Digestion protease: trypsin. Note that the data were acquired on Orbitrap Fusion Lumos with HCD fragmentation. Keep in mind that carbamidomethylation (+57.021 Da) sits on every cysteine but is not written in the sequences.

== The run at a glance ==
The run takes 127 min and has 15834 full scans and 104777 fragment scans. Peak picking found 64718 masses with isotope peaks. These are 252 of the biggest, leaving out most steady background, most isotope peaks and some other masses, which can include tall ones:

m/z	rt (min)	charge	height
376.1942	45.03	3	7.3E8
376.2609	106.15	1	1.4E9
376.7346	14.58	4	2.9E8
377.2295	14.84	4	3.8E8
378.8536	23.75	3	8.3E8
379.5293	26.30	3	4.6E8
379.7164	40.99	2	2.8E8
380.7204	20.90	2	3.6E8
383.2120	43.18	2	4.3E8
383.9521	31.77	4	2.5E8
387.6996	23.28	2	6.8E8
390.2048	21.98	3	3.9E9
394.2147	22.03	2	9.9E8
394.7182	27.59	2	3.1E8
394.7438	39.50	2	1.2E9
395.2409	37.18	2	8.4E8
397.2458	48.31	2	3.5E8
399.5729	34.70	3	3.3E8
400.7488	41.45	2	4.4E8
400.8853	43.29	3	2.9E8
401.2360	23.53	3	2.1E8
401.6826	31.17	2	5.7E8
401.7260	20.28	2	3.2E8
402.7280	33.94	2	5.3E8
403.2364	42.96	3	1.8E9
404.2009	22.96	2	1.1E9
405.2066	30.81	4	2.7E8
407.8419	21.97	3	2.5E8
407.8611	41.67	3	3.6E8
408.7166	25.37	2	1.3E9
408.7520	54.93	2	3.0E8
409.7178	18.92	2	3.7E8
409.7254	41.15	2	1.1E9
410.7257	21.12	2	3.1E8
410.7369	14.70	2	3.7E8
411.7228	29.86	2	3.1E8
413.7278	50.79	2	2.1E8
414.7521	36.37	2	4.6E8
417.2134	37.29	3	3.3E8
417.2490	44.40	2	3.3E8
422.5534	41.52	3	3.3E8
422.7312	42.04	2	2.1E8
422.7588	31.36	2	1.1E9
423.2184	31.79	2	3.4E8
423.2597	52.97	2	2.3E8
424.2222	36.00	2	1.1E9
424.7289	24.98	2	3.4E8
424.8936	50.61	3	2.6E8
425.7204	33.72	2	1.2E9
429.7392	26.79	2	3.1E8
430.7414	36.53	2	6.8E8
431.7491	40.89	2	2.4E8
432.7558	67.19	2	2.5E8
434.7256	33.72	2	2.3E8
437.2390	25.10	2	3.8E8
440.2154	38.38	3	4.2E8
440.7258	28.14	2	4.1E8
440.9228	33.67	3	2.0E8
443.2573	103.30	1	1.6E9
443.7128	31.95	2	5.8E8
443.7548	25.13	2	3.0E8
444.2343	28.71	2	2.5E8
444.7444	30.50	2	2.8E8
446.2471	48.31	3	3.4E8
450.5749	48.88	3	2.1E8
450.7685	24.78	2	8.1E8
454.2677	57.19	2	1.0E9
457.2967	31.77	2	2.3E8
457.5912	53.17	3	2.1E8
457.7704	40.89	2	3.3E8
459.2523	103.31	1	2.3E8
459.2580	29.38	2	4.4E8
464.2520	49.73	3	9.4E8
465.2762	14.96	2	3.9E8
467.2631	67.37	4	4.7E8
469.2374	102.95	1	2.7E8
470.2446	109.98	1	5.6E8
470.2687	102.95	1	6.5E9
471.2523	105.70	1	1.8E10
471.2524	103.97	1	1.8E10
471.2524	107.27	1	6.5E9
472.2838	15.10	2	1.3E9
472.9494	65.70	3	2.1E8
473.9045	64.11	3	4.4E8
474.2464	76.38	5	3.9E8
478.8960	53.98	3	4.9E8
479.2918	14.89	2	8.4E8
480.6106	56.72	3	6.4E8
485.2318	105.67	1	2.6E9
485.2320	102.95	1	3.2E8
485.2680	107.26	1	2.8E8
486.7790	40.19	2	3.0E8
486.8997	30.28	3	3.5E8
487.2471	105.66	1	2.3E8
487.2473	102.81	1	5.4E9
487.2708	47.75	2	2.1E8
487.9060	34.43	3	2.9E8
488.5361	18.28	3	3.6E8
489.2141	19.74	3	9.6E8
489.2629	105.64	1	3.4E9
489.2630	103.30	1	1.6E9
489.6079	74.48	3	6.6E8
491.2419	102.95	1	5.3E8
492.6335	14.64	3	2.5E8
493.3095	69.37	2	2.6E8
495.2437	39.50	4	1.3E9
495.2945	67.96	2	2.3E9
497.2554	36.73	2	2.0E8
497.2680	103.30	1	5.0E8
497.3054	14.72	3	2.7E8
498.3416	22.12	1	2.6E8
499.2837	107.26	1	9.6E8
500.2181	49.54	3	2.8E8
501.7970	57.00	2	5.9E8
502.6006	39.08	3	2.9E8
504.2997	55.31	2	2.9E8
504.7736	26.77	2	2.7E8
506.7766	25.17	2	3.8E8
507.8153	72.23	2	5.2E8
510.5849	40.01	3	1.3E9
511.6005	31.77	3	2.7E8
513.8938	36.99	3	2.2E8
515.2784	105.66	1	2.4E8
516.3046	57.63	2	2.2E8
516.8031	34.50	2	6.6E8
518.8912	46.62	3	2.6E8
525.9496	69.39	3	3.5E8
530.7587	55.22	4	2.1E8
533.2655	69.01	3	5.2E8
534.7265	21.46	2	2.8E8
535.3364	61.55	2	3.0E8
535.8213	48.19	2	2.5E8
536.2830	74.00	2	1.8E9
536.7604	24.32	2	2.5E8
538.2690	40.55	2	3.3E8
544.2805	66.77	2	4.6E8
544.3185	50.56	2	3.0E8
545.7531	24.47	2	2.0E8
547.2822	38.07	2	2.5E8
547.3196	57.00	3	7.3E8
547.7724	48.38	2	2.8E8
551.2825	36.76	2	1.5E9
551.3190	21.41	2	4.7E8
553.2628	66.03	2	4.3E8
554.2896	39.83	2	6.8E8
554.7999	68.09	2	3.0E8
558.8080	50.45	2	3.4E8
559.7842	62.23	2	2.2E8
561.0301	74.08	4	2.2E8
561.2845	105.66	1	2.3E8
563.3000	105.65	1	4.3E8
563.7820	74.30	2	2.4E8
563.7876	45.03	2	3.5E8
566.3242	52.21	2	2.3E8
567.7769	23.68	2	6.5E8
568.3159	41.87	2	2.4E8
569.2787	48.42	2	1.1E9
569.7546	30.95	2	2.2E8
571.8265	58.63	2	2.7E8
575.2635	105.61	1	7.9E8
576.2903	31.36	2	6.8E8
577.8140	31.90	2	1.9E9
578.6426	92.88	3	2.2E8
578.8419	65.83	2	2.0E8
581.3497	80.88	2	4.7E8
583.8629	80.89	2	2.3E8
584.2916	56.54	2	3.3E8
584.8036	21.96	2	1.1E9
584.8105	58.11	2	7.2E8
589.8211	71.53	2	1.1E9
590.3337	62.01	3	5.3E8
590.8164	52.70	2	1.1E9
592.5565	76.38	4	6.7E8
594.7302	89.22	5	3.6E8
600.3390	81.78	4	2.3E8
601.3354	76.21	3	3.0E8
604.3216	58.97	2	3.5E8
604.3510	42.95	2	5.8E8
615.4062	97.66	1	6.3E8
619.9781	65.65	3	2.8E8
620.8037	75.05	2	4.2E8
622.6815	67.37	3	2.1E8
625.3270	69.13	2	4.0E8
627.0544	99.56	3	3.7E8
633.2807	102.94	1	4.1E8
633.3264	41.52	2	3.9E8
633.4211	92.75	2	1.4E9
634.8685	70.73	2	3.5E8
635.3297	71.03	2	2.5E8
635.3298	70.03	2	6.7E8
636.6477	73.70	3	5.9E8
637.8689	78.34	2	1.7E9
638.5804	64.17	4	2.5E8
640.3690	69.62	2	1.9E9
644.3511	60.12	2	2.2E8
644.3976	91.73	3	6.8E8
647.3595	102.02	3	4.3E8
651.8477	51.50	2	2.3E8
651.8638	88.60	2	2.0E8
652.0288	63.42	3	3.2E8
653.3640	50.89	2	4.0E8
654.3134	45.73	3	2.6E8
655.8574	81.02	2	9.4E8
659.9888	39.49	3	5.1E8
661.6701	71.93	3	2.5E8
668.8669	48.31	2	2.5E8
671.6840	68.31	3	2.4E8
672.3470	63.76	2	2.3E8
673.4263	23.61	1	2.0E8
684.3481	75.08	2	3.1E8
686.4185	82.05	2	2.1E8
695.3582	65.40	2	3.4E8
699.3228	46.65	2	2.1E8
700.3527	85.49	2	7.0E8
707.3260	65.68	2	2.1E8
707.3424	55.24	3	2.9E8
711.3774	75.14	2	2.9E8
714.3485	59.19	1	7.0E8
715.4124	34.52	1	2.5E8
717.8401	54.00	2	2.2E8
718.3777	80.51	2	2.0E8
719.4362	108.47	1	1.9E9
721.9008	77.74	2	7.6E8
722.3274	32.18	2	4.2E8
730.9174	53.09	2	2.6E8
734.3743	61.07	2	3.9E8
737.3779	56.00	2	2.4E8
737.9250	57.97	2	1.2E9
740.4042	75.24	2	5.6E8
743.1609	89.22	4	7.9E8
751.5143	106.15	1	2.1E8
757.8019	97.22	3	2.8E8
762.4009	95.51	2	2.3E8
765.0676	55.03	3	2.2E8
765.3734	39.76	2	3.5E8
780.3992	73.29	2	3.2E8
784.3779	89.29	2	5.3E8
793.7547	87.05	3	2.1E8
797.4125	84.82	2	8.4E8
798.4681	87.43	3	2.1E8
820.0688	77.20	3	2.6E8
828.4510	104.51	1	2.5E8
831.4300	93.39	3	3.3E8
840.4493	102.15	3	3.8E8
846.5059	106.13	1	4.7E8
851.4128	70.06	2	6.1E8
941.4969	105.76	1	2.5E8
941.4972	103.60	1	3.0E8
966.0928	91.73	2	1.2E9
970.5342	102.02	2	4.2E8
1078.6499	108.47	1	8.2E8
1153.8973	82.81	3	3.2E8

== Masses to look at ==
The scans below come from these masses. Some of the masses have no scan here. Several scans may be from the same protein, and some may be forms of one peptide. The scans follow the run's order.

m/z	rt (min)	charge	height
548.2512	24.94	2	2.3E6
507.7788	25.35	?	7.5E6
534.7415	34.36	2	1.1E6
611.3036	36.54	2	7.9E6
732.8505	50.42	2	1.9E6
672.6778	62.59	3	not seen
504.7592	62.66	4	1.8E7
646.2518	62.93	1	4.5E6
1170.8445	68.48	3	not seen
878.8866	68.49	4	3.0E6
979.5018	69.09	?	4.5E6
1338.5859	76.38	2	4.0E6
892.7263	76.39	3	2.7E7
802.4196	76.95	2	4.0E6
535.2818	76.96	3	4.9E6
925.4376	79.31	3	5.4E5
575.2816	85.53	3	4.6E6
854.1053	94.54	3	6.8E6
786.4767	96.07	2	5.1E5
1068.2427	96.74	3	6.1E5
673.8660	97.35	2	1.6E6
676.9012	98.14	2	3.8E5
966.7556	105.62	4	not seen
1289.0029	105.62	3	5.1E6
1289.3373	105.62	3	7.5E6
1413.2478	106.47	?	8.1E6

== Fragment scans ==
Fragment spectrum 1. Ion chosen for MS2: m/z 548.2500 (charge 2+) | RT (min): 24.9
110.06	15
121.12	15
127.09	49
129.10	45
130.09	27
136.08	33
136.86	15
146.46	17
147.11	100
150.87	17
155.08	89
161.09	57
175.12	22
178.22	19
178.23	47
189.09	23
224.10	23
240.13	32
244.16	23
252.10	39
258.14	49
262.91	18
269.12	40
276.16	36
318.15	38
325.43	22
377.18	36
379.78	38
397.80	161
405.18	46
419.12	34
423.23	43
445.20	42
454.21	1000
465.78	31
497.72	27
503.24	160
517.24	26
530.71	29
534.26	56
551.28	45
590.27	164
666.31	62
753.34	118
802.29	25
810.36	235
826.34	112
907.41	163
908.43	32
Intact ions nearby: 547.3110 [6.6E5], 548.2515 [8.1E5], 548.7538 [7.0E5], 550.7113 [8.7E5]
What each peak is: 127.09 int. PG-CO, 136.08 Y immonium, 155.08 int. PG, 161.09 a2, 175.12 y1, 189.09 b2, 258.14 a3, 318.15 int. PGY, 405.18 int. SPGY, 445.20 y8-H2O++, 454.21 y8++, 497.72 y9++, 503.24 y4, 590.27 y5, 753.34 y6, 810.36 y7, 907.41 y8
Peptide call: TSPGYSPACR, very strong, 99%

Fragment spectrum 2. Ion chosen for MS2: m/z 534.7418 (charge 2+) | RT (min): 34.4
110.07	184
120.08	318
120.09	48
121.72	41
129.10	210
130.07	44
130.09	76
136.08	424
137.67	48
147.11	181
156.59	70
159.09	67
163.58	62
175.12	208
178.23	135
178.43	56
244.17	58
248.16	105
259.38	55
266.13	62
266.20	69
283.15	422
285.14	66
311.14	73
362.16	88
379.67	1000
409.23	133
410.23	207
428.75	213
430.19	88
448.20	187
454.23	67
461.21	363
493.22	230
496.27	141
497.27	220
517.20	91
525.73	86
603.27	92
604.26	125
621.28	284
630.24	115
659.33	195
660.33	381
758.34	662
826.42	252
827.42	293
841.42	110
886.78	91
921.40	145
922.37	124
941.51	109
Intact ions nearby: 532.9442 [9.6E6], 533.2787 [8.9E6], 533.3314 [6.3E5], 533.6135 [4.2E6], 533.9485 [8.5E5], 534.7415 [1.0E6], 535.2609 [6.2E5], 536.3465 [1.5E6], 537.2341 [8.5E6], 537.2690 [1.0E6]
What each peak is: 110.07 H immonium, 120.08 F immonium, 129.10 y1-H2O, 130.09 y1-NH3, 136.08 Y immonium, 147.11 y1, 159.09 W immonium, 266.13 int. HQ, 283.15 a2, 311.14 b2, 379.67 y5++, 430.19 b3-H2O, 448.20 b3, 461.21 y6++, 493.22 y3, 604.26 y4-NH3, 621.28 y4, 758.34 y5, 921.40 y6, 922.37 b6
Peptide call: FYHQCWK, very strong, 99%

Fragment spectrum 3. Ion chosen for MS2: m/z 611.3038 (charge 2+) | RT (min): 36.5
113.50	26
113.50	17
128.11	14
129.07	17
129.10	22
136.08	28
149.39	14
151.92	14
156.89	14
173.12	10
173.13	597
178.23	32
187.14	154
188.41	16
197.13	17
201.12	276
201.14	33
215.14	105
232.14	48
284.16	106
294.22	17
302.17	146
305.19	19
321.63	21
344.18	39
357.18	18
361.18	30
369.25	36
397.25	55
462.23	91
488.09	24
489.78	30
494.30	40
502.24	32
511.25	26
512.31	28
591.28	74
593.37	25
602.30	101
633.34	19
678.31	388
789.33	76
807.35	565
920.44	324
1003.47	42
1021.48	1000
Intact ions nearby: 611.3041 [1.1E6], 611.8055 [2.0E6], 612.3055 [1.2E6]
What each peak is: 173.13 a2, 187.14 int. TL-CO, 197.13 int. TL-H2O, 201.12 b2, 215.14 int. TL, 232.14 y2, 284.16 b3-H2O, 302.17 b3, 344.18 int. TLE, 361.18 y3, 397.25 b4-H2O, 462.23 y4, 502.24 y9-H2O++, 511.25 y9++, 591.28 y5, 602.30 parent-H2O++, 678.31 y6, 807.35 y7, 920.44 y8, 1003.47 y9-H2O, 1021.48 y9
Peptide call: TVTLESETEGR, very strong, 99%

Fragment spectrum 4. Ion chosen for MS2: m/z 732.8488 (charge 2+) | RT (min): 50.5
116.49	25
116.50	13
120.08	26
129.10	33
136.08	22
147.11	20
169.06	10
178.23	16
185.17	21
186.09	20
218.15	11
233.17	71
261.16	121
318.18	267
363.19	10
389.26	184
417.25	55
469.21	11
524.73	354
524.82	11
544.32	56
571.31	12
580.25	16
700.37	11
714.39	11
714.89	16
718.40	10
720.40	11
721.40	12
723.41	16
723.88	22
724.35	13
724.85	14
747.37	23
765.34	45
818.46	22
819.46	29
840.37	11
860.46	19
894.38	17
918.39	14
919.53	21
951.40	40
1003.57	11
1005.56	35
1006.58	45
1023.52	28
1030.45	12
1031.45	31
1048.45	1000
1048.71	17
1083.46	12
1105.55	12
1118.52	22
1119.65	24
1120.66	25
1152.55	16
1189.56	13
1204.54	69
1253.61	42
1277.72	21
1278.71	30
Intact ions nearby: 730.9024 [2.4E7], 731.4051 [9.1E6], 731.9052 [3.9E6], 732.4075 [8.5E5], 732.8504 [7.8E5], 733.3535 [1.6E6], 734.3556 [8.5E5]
What each peak is: 120.08 F immonium, 186.09 int. GQ, 233.17 a2, 261.16 b2, 318.18 b3, 389.26 a4, 417.25 b4, 469.21 int. PGEGQ, 524.73 y10++, 580.25 y5, 700.37 b7, 765.34 y7, 894.38 y8, 951.40 y9, 1030.45 y10-H2O, 1048.45 y10, 1204.54 y12
Peptide call: FLGVPGEGQGCTSR, very strong, 99%

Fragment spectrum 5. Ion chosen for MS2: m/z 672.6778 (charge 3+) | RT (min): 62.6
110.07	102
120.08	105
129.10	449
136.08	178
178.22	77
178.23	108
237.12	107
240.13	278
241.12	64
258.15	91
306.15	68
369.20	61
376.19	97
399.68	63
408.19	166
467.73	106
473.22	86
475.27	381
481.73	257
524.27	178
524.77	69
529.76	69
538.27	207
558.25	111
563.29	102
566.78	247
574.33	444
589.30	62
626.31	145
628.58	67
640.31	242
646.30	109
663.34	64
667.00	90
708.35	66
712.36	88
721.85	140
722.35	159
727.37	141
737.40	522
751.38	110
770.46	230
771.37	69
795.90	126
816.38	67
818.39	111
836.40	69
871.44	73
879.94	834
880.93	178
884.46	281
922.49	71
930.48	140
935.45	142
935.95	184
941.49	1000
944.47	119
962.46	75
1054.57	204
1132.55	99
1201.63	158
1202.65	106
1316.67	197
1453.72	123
What each peak is: 110.07 H immonium, 120.08 F immonium, 136.08 Y immonium, 240.13 b2-H2O, 241.12 b2-NH3, 258.15 b2, 369.20 y6++, 376.19 y3, 399.68 b7-NH3++, 408.19 b7++, 473.22 b8-NH3++, 475.27 y4, 481.73 b8++, 529.76 b9-NH3++, 538.27 b9++, 563.29 b5, 566.78 b10++, 574.33 y5, 640.31 b11++, 667.00 parent-NH3+++, 721.85 b12++, 722.35 b12++ isotope, 727.37 y12++, 737.40 y6, 771.37 b13++, 795.90 y13++, 871.44 y15-NH3++, 879.94 y15++, 884.46 y7, 935.45 y16-H2O++, 935.95 y16-NH3++, 941.49 y8, 944.47 y16++, 962.46 b8, 1054.57 y9, 1132.55 b10, 1201.63 y10, 1316.67 y11, 1453.72 y12
Peptide call: KEPAHHDFLGFYVVNSR, very strong, 99%

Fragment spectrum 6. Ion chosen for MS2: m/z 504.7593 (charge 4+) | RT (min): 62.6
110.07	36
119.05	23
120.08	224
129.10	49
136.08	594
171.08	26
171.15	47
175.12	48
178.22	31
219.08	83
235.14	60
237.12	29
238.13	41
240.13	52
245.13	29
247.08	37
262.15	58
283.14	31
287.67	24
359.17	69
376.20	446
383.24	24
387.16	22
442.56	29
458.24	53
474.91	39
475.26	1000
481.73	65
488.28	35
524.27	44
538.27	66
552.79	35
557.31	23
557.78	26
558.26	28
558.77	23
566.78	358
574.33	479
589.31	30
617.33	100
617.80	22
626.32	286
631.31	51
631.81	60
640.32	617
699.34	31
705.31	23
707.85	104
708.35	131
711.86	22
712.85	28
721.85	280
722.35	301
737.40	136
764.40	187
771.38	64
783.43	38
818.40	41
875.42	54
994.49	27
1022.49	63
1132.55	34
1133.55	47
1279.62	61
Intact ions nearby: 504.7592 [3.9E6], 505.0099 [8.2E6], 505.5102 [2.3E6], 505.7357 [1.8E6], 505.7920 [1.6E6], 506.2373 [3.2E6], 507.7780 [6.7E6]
The same neutral mass as scan 5, at another charge and at about the same time. Recurring here: scan 5's b10++, b11++, b12++, b13++, y3, y4, y5 and y6.
What each peak is: 110.07 H immonium, 120.08 F immonium, 136.08 Y immonium, 175.12 y1, 238.13 y4++, 240.13 b2-H2O, 245.13 y2-NH3, 262.15 y2, 287.67 y5++, 359.17 y3-NH3, 376.20 y3, 458.24 y4-NH3, 475.26 y4, 481.73 b8++, 538.27 b9++, 557.31 y5-NH3, 557.78 b10-H2O++, 566.78 b10++, 574.33 y5, 631.31 b11-H2O++, 631.81 b11-NH3++, 640.32 b11++, 705.31 int. PAHHDF, 712.85 b12-H2O++, 721.85 b12++, 722.35 b12++ isotope, 737.40 y6, 771.38 b13++, 1132.55 b10, 1133.55 b10 isotope, 1279.62 b11
Peptide call: KEPAHHDFLGFYVVNSR, very strong, 99%

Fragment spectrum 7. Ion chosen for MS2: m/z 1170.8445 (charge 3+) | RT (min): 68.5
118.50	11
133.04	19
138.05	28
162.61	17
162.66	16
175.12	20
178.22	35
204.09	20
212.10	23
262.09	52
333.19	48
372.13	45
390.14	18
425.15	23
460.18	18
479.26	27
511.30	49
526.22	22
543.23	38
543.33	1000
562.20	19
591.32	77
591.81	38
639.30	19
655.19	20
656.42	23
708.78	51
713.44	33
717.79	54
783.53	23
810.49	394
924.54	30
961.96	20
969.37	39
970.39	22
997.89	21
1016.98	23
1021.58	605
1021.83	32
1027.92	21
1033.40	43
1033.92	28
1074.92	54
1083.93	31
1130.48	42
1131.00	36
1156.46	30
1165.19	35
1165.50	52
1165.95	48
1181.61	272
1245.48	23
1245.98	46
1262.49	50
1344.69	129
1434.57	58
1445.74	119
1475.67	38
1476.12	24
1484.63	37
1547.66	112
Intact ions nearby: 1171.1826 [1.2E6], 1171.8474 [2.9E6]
What each peak is: 133.04 C(cam) immonium, 175.12 y1, 212.10 int. PN, 262.09 b2, 333.19 y3, 372.13 b3-H2O, 390.14 b3, 425.15 int. TYC, 479.26 int. PNPGI, 511.30 y10++, 543.33 y5, 562.20 b5, 591.32 y11++, 656.42 y6, 708.78 b13-H2O++, 713.44 y7, 717.79 b13++, 810.49 y8, 924.54 y9, 969.37 b17++, 997.89 b18++, 1021.58 y10, 1033.40 b19++, 1074.92 b20-H2O++, 1083.93 b20++, 1156.46 b21-H2O++, 1181.61 y11, 1245.48 b22++, 1245.98 b22++ isotope, 1262.49 b11, 1344.69 y12, 1434.57 b13, 1445.74 y13, 1484.63 b27++, 1547.66 b14
Peptide call: TCQGN[Deamidated]GRWDGETAICDDGATYCPNPGIPLGTR, strong, 90%

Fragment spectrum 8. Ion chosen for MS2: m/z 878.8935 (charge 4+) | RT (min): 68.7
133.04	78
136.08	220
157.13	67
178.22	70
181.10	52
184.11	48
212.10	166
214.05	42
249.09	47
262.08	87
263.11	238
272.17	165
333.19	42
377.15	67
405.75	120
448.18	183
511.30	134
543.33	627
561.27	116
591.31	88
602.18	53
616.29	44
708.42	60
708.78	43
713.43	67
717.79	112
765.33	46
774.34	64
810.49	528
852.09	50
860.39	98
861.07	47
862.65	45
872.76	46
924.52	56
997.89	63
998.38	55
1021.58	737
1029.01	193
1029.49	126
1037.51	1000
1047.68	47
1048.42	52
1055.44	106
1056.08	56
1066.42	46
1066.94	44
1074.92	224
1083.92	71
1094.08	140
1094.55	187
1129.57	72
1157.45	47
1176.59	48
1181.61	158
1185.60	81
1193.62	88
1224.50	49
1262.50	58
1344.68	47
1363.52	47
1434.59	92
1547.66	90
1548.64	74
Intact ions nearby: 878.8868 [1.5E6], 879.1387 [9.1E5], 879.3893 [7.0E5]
What each peak is: 133.04 C(cam) immonium, 136.08 Y immonium, 184.11 int. PN-CO, 212.10 int. PN, 262.08 b2, 272.17 y5++, 333.19 y3, 405.75 y8++, 511.30 y10++, 543.33 y5, 591.31 y11++, 602.18 b6-NH3, 708.78 b13-H2O++, 713.43 y7, 717.79 b13++, 765.33 b14-H2O++, 774.34 b14++, 810.49 y8, 924.52 y9, 997.89 b18++, 1021.58 y10, 1074.92 b20-H2O++, 1083.92 b20++, 1181.61 y11, 1262.50 b11, 1344.68 y12, 1363.52 b12, 1434.59 b13, 1547.66 b14
Peptide call: TCQGN[Deamidated]GRWDGETAICDDGATYCPNPGIPLGTR with an M+2 precursor, strong, 85%; else another sequence or form, very weak, 15%

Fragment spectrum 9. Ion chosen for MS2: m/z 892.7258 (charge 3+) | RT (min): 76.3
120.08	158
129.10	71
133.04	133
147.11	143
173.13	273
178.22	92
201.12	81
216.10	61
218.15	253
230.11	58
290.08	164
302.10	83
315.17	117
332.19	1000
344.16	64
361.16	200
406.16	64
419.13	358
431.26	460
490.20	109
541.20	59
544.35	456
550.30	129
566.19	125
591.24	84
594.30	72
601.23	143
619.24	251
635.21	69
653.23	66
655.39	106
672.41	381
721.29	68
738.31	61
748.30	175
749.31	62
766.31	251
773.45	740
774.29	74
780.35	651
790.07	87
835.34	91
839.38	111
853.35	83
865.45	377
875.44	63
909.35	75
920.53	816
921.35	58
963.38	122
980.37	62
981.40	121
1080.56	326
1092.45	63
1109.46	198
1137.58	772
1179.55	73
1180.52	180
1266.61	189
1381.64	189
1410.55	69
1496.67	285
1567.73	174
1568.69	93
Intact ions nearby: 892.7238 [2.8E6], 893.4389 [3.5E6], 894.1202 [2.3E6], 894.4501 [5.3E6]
What each peak is: 120.08 F immonium, 129.10 y1-H2O, 133.04 C(cam) immonium, 147.11 y1, 173.13 a2, 201.12 b2, 216.10 int. SQ, 218.15 y2, 230.11 int. TQ, 290.08 int. CE, 302.10 int. ADD, 315.17 y3-NH3, 332.19 y3, 344.16 int. SQQ, 361.16 b3, 406.16 int. EEF, 419.13 int. CEE, 431.26 y4, 490.20 b4, 544.35 y5, 566.19 int. CEEF, 591.24 a5, 601.23 b5-H2O, 619.24 b5, 655.39 y6-NH3, 672.41 y6, 738.31 a6, 748.30 b6-H2O, 766.31 b6, 773.45 y7, 835.34 b7-H2O, 839.38 y15-H2O++, 853.35 b7, 920.53 y8, 963.38 b8-H2O, 981.40 b8, 1080.56 y9, 1092.45 b9-NH3, 1109.46 b9, 1137.58 y10, 1266.61 y11, 1381.64 y12, 1410.55 b12, 1496.67 y13, 1567.73 y14
Peptide call: SICEEFSQQADDEGCFTQLVNAK, very strong, 99%

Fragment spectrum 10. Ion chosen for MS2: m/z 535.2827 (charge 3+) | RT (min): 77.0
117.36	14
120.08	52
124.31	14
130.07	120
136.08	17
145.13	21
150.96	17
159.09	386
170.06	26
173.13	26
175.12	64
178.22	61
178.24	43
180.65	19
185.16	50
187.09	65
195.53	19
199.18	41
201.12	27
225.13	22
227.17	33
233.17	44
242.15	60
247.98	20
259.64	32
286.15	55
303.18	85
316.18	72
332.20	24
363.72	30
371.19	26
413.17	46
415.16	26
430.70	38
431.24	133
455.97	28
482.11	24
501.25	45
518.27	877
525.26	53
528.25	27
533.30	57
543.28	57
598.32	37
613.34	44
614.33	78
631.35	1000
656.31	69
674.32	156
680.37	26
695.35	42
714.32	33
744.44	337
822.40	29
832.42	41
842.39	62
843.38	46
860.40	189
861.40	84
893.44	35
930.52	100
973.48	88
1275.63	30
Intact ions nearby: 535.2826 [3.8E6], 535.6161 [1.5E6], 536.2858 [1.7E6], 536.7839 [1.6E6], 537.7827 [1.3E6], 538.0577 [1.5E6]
What each peak is: 159.09 W immonium, 173.13 int. LS-CO, 175.12 y1, 199.18 int. LL-CO, 201.12 int. LS, 225.13 b2-NH3, 227.17 int. LL, 242.15 b2, 259.64 y4++, 286.15 y2-NH3, 303.18 y2, 316.18 y5++, 363.72 y6-H2O++, 371.19 b3, 431.24 y3, 501.25 y4-NH3, 518.27 y4, 525.26 b5-H2O, 543.28 b5, 613.34 y5-H2O, 631.35 y5, 656.31 b6-H2O, 674.32 b6, 744.44 y6, 842.39 b7-H2O, 843.38 b7-NH3, 860.40 b7, 930.52 y7, 973.48 b8
Peptide call: LQETAMWLLSQQR, very strong, 99%

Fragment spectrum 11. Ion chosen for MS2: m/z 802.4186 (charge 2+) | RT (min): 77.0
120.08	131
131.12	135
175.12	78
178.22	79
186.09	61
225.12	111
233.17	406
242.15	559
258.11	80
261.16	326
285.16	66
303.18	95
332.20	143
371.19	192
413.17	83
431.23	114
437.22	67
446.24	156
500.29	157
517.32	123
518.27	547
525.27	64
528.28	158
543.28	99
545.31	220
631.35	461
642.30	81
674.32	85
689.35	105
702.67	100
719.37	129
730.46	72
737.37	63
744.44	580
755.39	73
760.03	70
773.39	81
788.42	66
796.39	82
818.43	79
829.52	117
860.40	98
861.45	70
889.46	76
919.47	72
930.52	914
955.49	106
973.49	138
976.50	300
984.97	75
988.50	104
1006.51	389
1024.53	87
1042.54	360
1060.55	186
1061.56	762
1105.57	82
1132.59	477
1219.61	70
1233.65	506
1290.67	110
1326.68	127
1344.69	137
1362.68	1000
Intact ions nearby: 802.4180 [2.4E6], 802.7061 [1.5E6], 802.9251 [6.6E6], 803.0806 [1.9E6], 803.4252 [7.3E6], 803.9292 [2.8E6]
Same neutral mass as scan 10, at another charge and at about the same time. Shared peaks include that scan's b8, y1, y2, y3, y4, y5, y6 and y7.
What each peak is: 175.12 y1, 225.12 b2-NH3, 242.15 b2, 258.11 int. QE, 303.18 y2, 371.19 b3, 431.23 y3, 500.29 int. WLLS, 518.27 y4, 525.27 b5-H2O, 543.28 b5, 631.35 y5, 674.32 b6, 737.37 y12-NH3++, 744.44 y6, 860.40 b7, 930.52 y7, 973.49 b8, 1061.56 y8, 1132.59 y9, 1233.65 y10, 1344.69 y11-H2O, 1362.68 y11
Peptide call: LQETAMWLLSQQR, very strong, 99%

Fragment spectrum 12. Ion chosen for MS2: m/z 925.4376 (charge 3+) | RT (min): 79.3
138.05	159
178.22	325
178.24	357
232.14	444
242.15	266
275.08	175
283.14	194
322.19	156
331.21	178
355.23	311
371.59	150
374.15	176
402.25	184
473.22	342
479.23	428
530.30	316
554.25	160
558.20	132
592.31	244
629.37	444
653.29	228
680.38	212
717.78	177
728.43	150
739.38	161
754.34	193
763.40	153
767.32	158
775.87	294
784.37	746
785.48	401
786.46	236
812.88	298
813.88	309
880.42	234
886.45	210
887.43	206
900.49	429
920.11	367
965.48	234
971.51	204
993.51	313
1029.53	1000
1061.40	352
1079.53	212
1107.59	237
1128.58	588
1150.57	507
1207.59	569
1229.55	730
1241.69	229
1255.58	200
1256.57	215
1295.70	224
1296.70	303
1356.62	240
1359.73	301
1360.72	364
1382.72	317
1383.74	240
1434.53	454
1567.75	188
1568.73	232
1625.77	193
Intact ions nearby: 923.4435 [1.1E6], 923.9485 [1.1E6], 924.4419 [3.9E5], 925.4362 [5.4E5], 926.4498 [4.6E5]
What each peak is: 232.14 y2, 275.08 b3, 331.21 y3, 374.15 b4, 402.25 y4, 473.22 b5, 530.30 y5, 629.37 y6, 728.43 y7, 900.49 y9, 1029.53 y10, 1241.69 y12, 1434.53 b14
Peptide call: GGCVVNDDSSQEADVLVEDGVVQAVGR, very strong, 99%

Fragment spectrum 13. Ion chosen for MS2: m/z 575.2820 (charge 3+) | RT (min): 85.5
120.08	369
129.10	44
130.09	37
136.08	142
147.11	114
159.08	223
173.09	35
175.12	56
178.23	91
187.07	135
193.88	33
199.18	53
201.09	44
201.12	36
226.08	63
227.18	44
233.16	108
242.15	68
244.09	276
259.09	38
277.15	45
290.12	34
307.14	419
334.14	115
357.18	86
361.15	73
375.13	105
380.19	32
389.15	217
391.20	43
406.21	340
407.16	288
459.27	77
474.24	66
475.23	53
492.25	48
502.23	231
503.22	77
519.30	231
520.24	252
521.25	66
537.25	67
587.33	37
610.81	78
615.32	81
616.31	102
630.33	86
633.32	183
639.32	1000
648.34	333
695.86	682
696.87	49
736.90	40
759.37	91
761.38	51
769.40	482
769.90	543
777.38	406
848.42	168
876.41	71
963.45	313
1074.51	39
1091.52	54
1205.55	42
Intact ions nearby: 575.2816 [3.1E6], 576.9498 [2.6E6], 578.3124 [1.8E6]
What each peak is: 129.10 y1-H2O, 130.09 y1-NH3, 136.08 Y immonium, 147.11 y1, 159.08 int. DA-CO, 173.09 int. AE-CO, 187.07 int. DA, 199.18 int. LI-CO, 201.09 int. AE, 226.08 b2-H2O, 227.18 int. LI, 242.15 int. IQ, 244.09 b2, 259.09 int. EE, 277.15 int. YL, 290.12 y2-NH3, 307.14 y2, 357.18 int. IQD, 380.19 y6-H2O++, 389.15 b3-H2O, 391.20 int. NYL, 406.21 y3, 407.16 b3, 492.25 a4, 502.23 b4-H2O, 503.22 b4-NH3, 519.30 y4, 520.24 b4, 537.25 y9-H2O++, 615.32 b5-H2O, 616.31 b5-NH3, 630.33 y5-H2O, 633.32 b5, 648.34 y5, 759.37 y6-H2O, 761.38 b6, 777.38 y6, 848.42 y7, 876.41 b7, 963.45 y8, 1091.52 y9, 1205.55 b10
Peptide call: ENYLIQDAEEIVCK, very strong, 99%

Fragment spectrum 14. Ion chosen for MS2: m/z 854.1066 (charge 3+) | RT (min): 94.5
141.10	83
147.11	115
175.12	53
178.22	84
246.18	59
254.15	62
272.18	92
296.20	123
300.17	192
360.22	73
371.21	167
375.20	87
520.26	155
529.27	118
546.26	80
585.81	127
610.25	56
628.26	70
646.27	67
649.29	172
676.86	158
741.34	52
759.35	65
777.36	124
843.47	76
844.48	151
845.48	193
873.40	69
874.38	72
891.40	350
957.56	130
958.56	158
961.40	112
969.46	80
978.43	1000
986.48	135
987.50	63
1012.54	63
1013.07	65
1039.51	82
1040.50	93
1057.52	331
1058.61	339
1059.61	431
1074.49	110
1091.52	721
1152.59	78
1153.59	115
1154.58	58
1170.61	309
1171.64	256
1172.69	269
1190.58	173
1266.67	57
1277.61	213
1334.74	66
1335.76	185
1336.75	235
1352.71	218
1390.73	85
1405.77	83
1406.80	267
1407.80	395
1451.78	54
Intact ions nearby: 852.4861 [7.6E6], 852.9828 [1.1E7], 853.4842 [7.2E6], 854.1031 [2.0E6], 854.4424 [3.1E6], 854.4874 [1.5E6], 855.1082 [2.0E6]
What each peak is: 147.11 y1, 246.18 y2, 360.22 y3, 520.26 y4, 546.26 y9++, 628.26 b7-H2O, 646.27 b7, 649.29 y5, 741.34 b8-H2O, 759.35 b8, 777.36 y6, 873.40 b9, 874.38 y7-NH3, 891.40 y7, 961.40 y8-NH3, 969.46 b10-NH3, 978.43 y8, 986.48 b10, 1039.51 b11-H2O, 1040.50 b11-NH3, 1057.52 b11, 1074.49 y9-NH3, 1091.52 y9, 1152.59 b12-H2O, 1153.59 b12-NH3, 1170.61 b12, 1190.58 y10, 1266.67 b13-NH3, 1277.61 y11, 1352.71 b14-H2O, 1451.78 b15-H2O
Peptide call: GTGDDTVLNIALLSVISNQECNVK, very strong, 99%

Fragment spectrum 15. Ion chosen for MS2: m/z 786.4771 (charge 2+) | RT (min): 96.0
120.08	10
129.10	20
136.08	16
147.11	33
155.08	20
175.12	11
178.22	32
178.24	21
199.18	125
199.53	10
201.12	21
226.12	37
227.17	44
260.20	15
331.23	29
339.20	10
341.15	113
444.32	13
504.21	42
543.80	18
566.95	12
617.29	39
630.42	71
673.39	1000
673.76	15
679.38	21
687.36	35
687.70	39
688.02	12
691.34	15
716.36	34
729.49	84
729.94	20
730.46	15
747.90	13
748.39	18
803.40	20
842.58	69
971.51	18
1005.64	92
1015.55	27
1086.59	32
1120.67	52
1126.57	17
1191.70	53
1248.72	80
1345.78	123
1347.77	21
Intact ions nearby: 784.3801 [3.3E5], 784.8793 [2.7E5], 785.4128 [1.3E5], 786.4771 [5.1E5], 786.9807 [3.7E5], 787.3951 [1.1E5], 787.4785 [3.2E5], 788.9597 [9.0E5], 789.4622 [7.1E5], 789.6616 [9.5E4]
What each peak is: 129.10 y1-H2O, 136.08 Y immonium, 147.11 y1, 155.08 int. PG, 199.18 a2, 226.12 int. PGA, 227.17 b2, 260.20 y2, 331.23 y3, 339.20 int. LPGA, 341.15 int. PGAD, 444.32 y4, 504.21 int. PGADY, 617.29 int. PGADYL, 630.42 y6, 673.39 y13++, 729.49 y7, 729.94 y14++, 842.58 y8, 1005.64 y9, 1120.67 y10, 1191.70 y11, 1248.72 y12, 1345.78 y13
Peptide call: LLPGADYLVSVIALK, very strong, 99%

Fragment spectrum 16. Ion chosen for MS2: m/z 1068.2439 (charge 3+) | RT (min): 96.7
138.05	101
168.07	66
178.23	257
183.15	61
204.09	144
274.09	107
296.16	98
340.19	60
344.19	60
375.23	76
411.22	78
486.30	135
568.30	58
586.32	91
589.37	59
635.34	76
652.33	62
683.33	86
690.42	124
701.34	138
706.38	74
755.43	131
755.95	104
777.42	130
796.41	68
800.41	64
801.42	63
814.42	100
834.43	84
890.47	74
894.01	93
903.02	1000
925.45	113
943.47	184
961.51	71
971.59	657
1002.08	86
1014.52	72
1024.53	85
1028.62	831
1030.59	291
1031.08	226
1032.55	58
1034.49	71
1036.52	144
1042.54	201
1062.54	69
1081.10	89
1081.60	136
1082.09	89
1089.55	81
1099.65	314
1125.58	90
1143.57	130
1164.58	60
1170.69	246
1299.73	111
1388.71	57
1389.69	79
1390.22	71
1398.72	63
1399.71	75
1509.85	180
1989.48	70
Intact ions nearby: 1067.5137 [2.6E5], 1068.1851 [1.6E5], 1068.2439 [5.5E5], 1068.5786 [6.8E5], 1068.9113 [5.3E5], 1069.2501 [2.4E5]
What each peak is: 296.16 int. PTP, 340.19 int. PLE, 344.19 b3, 375.23 y3, 411.22 int. PLEA, 486.30 y9++, 568.30 b5-H2O, 586.32 b5, 589.37 y5, 683.33 b6-H2O, 690.42 y6, 701.34 b6, 755.43 y15++, 796.41 b7-H2O, 814.42 b7, 894.01 y18-H2O++, 903.02 y18++, 925.45 b8-H2O, 943.47 b8, 971.59 y9, 1002.08 y20++, 1024.53 b9-H2O, 1028.62 y10, 1030.59 y21++, 1042.54 b9, 1081.10 y22++, 1081.60 y22++ isotope, 1099.65 y11, 1125.58 b10-H2O, 1143.57 b10, 1170.69 y12, 1299.73 y13, 1398.72 b13, 1399.71 b13 isotope, 1509.85 y15
Peptide call: ELTLEDLEVTGPTPPTPLEAAGPALTTLSLR, very strong, 99%

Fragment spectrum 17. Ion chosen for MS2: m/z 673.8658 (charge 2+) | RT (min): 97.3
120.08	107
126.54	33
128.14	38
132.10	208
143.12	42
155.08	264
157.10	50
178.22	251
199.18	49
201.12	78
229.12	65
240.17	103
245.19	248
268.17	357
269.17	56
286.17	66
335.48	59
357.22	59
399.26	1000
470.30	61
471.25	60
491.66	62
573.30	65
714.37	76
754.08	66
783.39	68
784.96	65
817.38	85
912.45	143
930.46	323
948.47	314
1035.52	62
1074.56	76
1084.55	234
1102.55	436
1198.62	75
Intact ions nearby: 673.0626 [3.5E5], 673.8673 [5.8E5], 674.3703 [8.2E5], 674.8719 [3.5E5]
What each peak is: 120.08 F immonium, 132.10 y1, 155.08 int. PG, 157.10 b2, 201.12 int. SL, 245.19 y2, 268.17 int. PGL, 357.22 b4, 399.26 y4, 470.30 b5, 471.25 int. LLED, 714.37 b7, 783.39 b8-H2O, 930.46 b9-H2O, 948.47 b9, 1074.56 a11, 1084.55 b11-H2O, 1102.55 b11
Peptide call: VGSLLEDSFPGLL, very strong, 99%

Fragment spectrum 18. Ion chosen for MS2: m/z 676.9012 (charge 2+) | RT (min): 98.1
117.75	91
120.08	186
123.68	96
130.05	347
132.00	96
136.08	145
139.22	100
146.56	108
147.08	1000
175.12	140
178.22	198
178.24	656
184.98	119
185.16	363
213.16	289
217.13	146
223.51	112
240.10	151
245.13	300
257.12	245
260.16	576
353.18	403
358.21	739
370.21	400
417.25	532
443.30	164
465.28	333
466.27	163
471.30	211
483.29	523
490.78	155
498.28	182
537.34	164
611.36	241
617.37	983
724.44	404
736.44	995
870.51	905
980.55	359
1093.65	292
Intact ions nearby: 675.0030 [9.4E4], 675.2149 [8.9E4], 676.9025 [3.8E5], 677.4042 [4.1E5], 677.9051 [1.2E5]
What each peak is: 120.08 F immonium, 130.05 y1-NH3, 147.08 y1, 217.13 int. PF-CO, 240.10 b2-NH3, 245.13 int. PF, 257.12 b2, 260.16 y2, 353.18 b3-NH3, 358.21 int. PFL, 370.21 b3, 465.28 b4-H2O, 466.27 b4-NH3, 483.29 b4, 498.28 int. PGVPF, 617.37 y5, 736.44 b7, 870.51 y8, 980.55 b9, 1093.65 b10
Peptide call: QQLIPGVPFLLQ, very strong, 99%

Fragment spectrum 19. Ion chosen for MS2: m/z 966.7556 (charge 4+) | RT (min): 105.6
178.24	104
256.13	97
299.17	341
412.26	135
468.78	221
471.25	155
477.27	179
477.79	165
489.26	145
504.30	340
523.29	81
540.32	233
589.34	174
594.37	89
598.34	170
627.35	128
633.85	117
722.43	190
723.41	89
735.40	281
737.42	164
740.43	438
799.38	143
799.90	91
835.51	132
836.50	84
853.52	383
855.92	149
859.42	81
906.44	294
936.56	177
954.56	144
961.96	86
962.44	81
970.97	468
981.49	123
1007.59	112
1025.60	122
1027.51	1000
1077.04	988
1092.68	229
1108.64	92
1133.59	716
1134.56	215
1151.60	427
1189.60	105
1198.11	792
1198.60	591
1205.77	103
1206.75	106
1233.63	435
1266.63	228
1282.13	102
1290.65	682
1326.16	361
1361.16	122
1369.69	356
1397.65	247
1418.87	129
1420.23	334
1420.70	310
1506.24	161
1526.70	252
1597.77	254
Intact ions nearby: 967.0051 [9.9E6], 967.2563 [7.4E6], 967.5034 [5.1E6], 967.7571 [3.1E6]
What each peak is: 299.17 b3, 412.26 b4, 477.27 y4, 523.29 b5-NH3, 540.32 b5, 627.35 b6, 722.43 b7-H2O, 723.41 b7-NH3, 737.42 y6, 740.43 b7, 799.38 y14++, 835.51 b8-H2O, 836.50 b8-NH3, 853.52 b8, 855.92 y15++, 906.44 y16++, 936.56 b9-H2O, 954.56 b9, 961.96 y17-H2O++, 962.44 y17-NH3++, 970.97 y17++, 981.49 y8, 1007.59 b10-H2O, 1025.60 b10, 1027.51 y18++, 1077.04 y19++, 1108.64 b11-H2O, 1133.59 y20++, 1134.56 y10-NH3, 1151.60 y10, 1189.60 y21-NH3++, 1198.11 y21++, 1233.63 y22++, 1266.63 y11, 1282.13 y23-NH3++, 1290.65 y23++, 1326.16 y24++, 1361.16 y25-NH3++, 1369.69 y25++, 1397.65 y12, 1420.23 y26++, 1506.24 y28++, 1526.70 y13, 1597.77 y14
Peptide call: LGQLQSIITATSANAELVLETLAEMDGLEDFLSKDK, very strong, 99%

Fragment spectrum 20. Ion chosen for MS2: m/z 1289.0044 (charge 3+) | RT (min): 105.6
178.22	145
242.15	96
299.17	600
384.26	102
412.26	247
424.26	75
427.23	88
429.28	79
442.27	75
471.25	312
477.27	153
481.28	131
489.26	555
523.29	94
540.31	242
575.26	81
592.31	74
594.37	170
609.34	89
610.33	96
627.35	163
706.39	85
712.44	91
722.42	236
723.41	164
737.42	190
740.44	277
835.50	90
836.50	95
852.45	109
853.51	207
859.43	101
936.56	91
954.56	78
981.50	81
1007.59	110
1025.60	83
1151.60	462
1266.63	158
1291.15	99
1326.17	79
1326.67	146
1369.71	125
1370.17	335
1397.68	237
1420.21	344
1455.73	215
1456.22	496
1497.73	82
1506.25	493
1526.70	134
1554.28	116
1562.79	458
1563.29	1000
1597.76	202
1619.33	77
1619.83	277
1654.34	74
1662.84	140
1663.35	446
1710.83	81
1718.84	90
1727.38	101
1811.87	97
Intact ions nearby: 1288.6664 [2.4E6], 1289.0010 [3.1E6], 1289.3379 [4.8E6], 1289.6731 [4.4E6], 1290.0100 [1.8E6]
What each peak is: 242.15 int. QL, 299.17 b3, 384.26 a4, 412.26 b4, 427.23 int. GQLQ, 442.27 int. LQSI, 477.27 y4, 523.29 b5-NH3, 540.31 b5, 609.34 b6-H2O, 610.33 b6-NH3, 627.35 b6, 712.44 a7, 722.42 b7-H2O, 723.41 b7-NH3, 737.42 y6, 740.44 b7, 835.50 b8-H2O, 836.50 b8-NH3, 852.45 y7, 853.51 b8, 936.56 b9-H2O, 954.56 b9, 981.50 y8, 1007.59 b10-H2O, 1025.60 b10, 1151.60 y10, 1266.63 y11, 1326.17 y24++, 1326.67 y24++ isotope, 1397.68 y12, 1420.21 y26++, 1455.73 y27++, 1456.22 y27++ isotope, 1497.73 y28-NH3++, 1506.25 y28++, 1526.70 y13, 1554.28 y29-NH3++, 1562.79 y29++, 1563.29 y29++ isotope, 1597.76 y14, 1619.33 y30++, 1619.83 y30++ isotope, 1654.34 y31-NH3++, 1662.84 y31++, 1663.35 y31++ isotope, 1710.83 y15, 1811.87 y16
Peptide call: LGQLQSIITATSANAELVLETLAEMDGLEDFLSKDK with an M+1 precursor, strong, 85%; else another sequence or form, very weak, 15%

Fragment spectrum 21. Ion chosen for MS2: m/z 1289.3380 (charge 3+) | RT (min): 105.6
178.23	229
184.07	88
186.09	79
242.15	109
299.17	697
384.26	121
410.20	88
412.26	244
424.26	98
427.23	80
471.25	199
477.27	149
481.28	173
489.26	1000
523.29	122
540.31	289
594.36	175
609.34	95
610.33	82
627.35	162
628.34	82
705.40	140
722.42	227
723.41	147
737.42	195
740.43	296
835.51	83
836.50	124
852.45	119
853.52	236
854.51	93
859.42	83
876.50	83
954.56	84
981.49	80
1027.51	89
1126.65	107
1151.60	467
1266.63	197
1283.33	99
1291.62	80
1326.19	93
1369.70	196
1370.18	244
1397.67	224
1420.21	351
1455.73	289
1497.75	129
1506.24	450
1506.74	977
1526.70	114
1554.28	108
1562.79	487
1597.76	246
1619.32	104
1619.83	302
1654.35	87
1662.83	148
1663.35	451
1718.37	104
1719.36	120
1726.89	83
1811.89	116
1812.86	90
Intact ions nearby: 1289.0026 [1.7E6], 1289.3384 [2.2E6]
What each peak is: 186.09 int. GQ, 242.15 int. QL, 299.17 b3, 384.26 a4, 412.26 b4, 427.23 int. GQLQ, 477.27 y4, 523.29 b5-NH3, 540.31 b5, 609.34 b6-H2O, 610.33 b6-NH3, 627.35 b6, 722.42 b7-H2O, 723.41 b7-NH3, 737.42 y6, 740.43 b7, 835.51 b8-H2O, 836.50 b8-NH3, 852.45 y7, 853.52 b8, 954.56 b9, 981.49 y8, 1027.51 y18++, 1126.65 b11, 1151.60 y10, 1266.63 y11, 1369.70 y25++, 1397.67 y12, 1420.21 y26++, 1455.73 y27++, 1497.75 y28-NH3++, 1506.24 y28++, 1506.74 y28++ isotope, 1526.70 y13, 1554.28 y29-NH3++, 1562.79 y29++, 1597.76 y14, 1619.32 y30++, 1619.83 y30++ isotope, 1654.35 y31-NH3++, 1662.83 y31++, 1718.37 y32-NH3++, 1726.89 y32++, 1811.89 y16
Peptide call: LGQLQSIITATSANAELVLETLAEMDGLEDFLSKDK with an M+2 precursor, very strong, 99%

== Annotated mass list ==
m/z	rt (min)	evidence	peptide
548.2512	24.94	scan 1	TSPGYSPACR
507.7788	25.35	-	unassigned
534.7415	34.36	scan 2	FYHQCWK
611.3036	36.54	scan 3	TVTLESETEGR
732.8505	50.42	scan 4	FLGVPGEGQGCTSR
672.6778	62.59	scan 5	KEPAHHDFLGFYVVNSR
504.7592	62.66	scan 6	KEPAHHDFLGFYVVNSR
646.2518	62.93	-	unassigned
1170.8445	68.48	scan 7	TCQGN[Deamidated]GRWDGETAICDDGATYCPNPGIPLGTR
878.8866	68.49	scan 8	TCQGN[Deamidated]GRWDGETAICDDGATYCPNPGIPLGTR with an M+2 precursor
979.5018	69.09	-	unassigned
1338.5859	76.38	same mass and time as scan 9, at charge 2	SICEEFSQQADDEGCFTQLVNAK
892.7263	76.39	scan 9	SICEEFSQQADDEGCFTQLVNAK
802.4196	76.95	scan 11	LQETAMWLLSQQR
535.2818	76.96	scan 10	LQETAMWLLSQQR
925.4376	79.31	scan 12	GGCVVNDDSSQEADVLVEDGVVQAVGR
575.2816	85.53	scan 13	ENYLIQDAEEIVCK
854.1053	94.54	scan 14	GTGDDTVLNIALLSVISNQECNVK
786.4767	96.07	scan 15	LLPGADYLVSVIALK
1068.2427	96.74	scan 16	ELTLEDLEVTGPTPPTPLEAAGPALTTLSLR
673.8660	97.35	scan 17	VGSLLEDSFPGLL
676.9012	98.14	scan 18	QQLIPGVPFLLQ
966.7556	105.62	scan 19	LGQLQSIITATSANAELVLETLAEMDGLEDFLSKDK
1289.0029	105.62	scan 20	LGQLQSIITATSANAELVLETLAEMDGLEDFLSKDK with an M+1 precursor
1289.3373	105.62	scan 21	LGQLQSIITATSANAELVLETLAEMDGLEDFLSKDK with an M+2 precursor
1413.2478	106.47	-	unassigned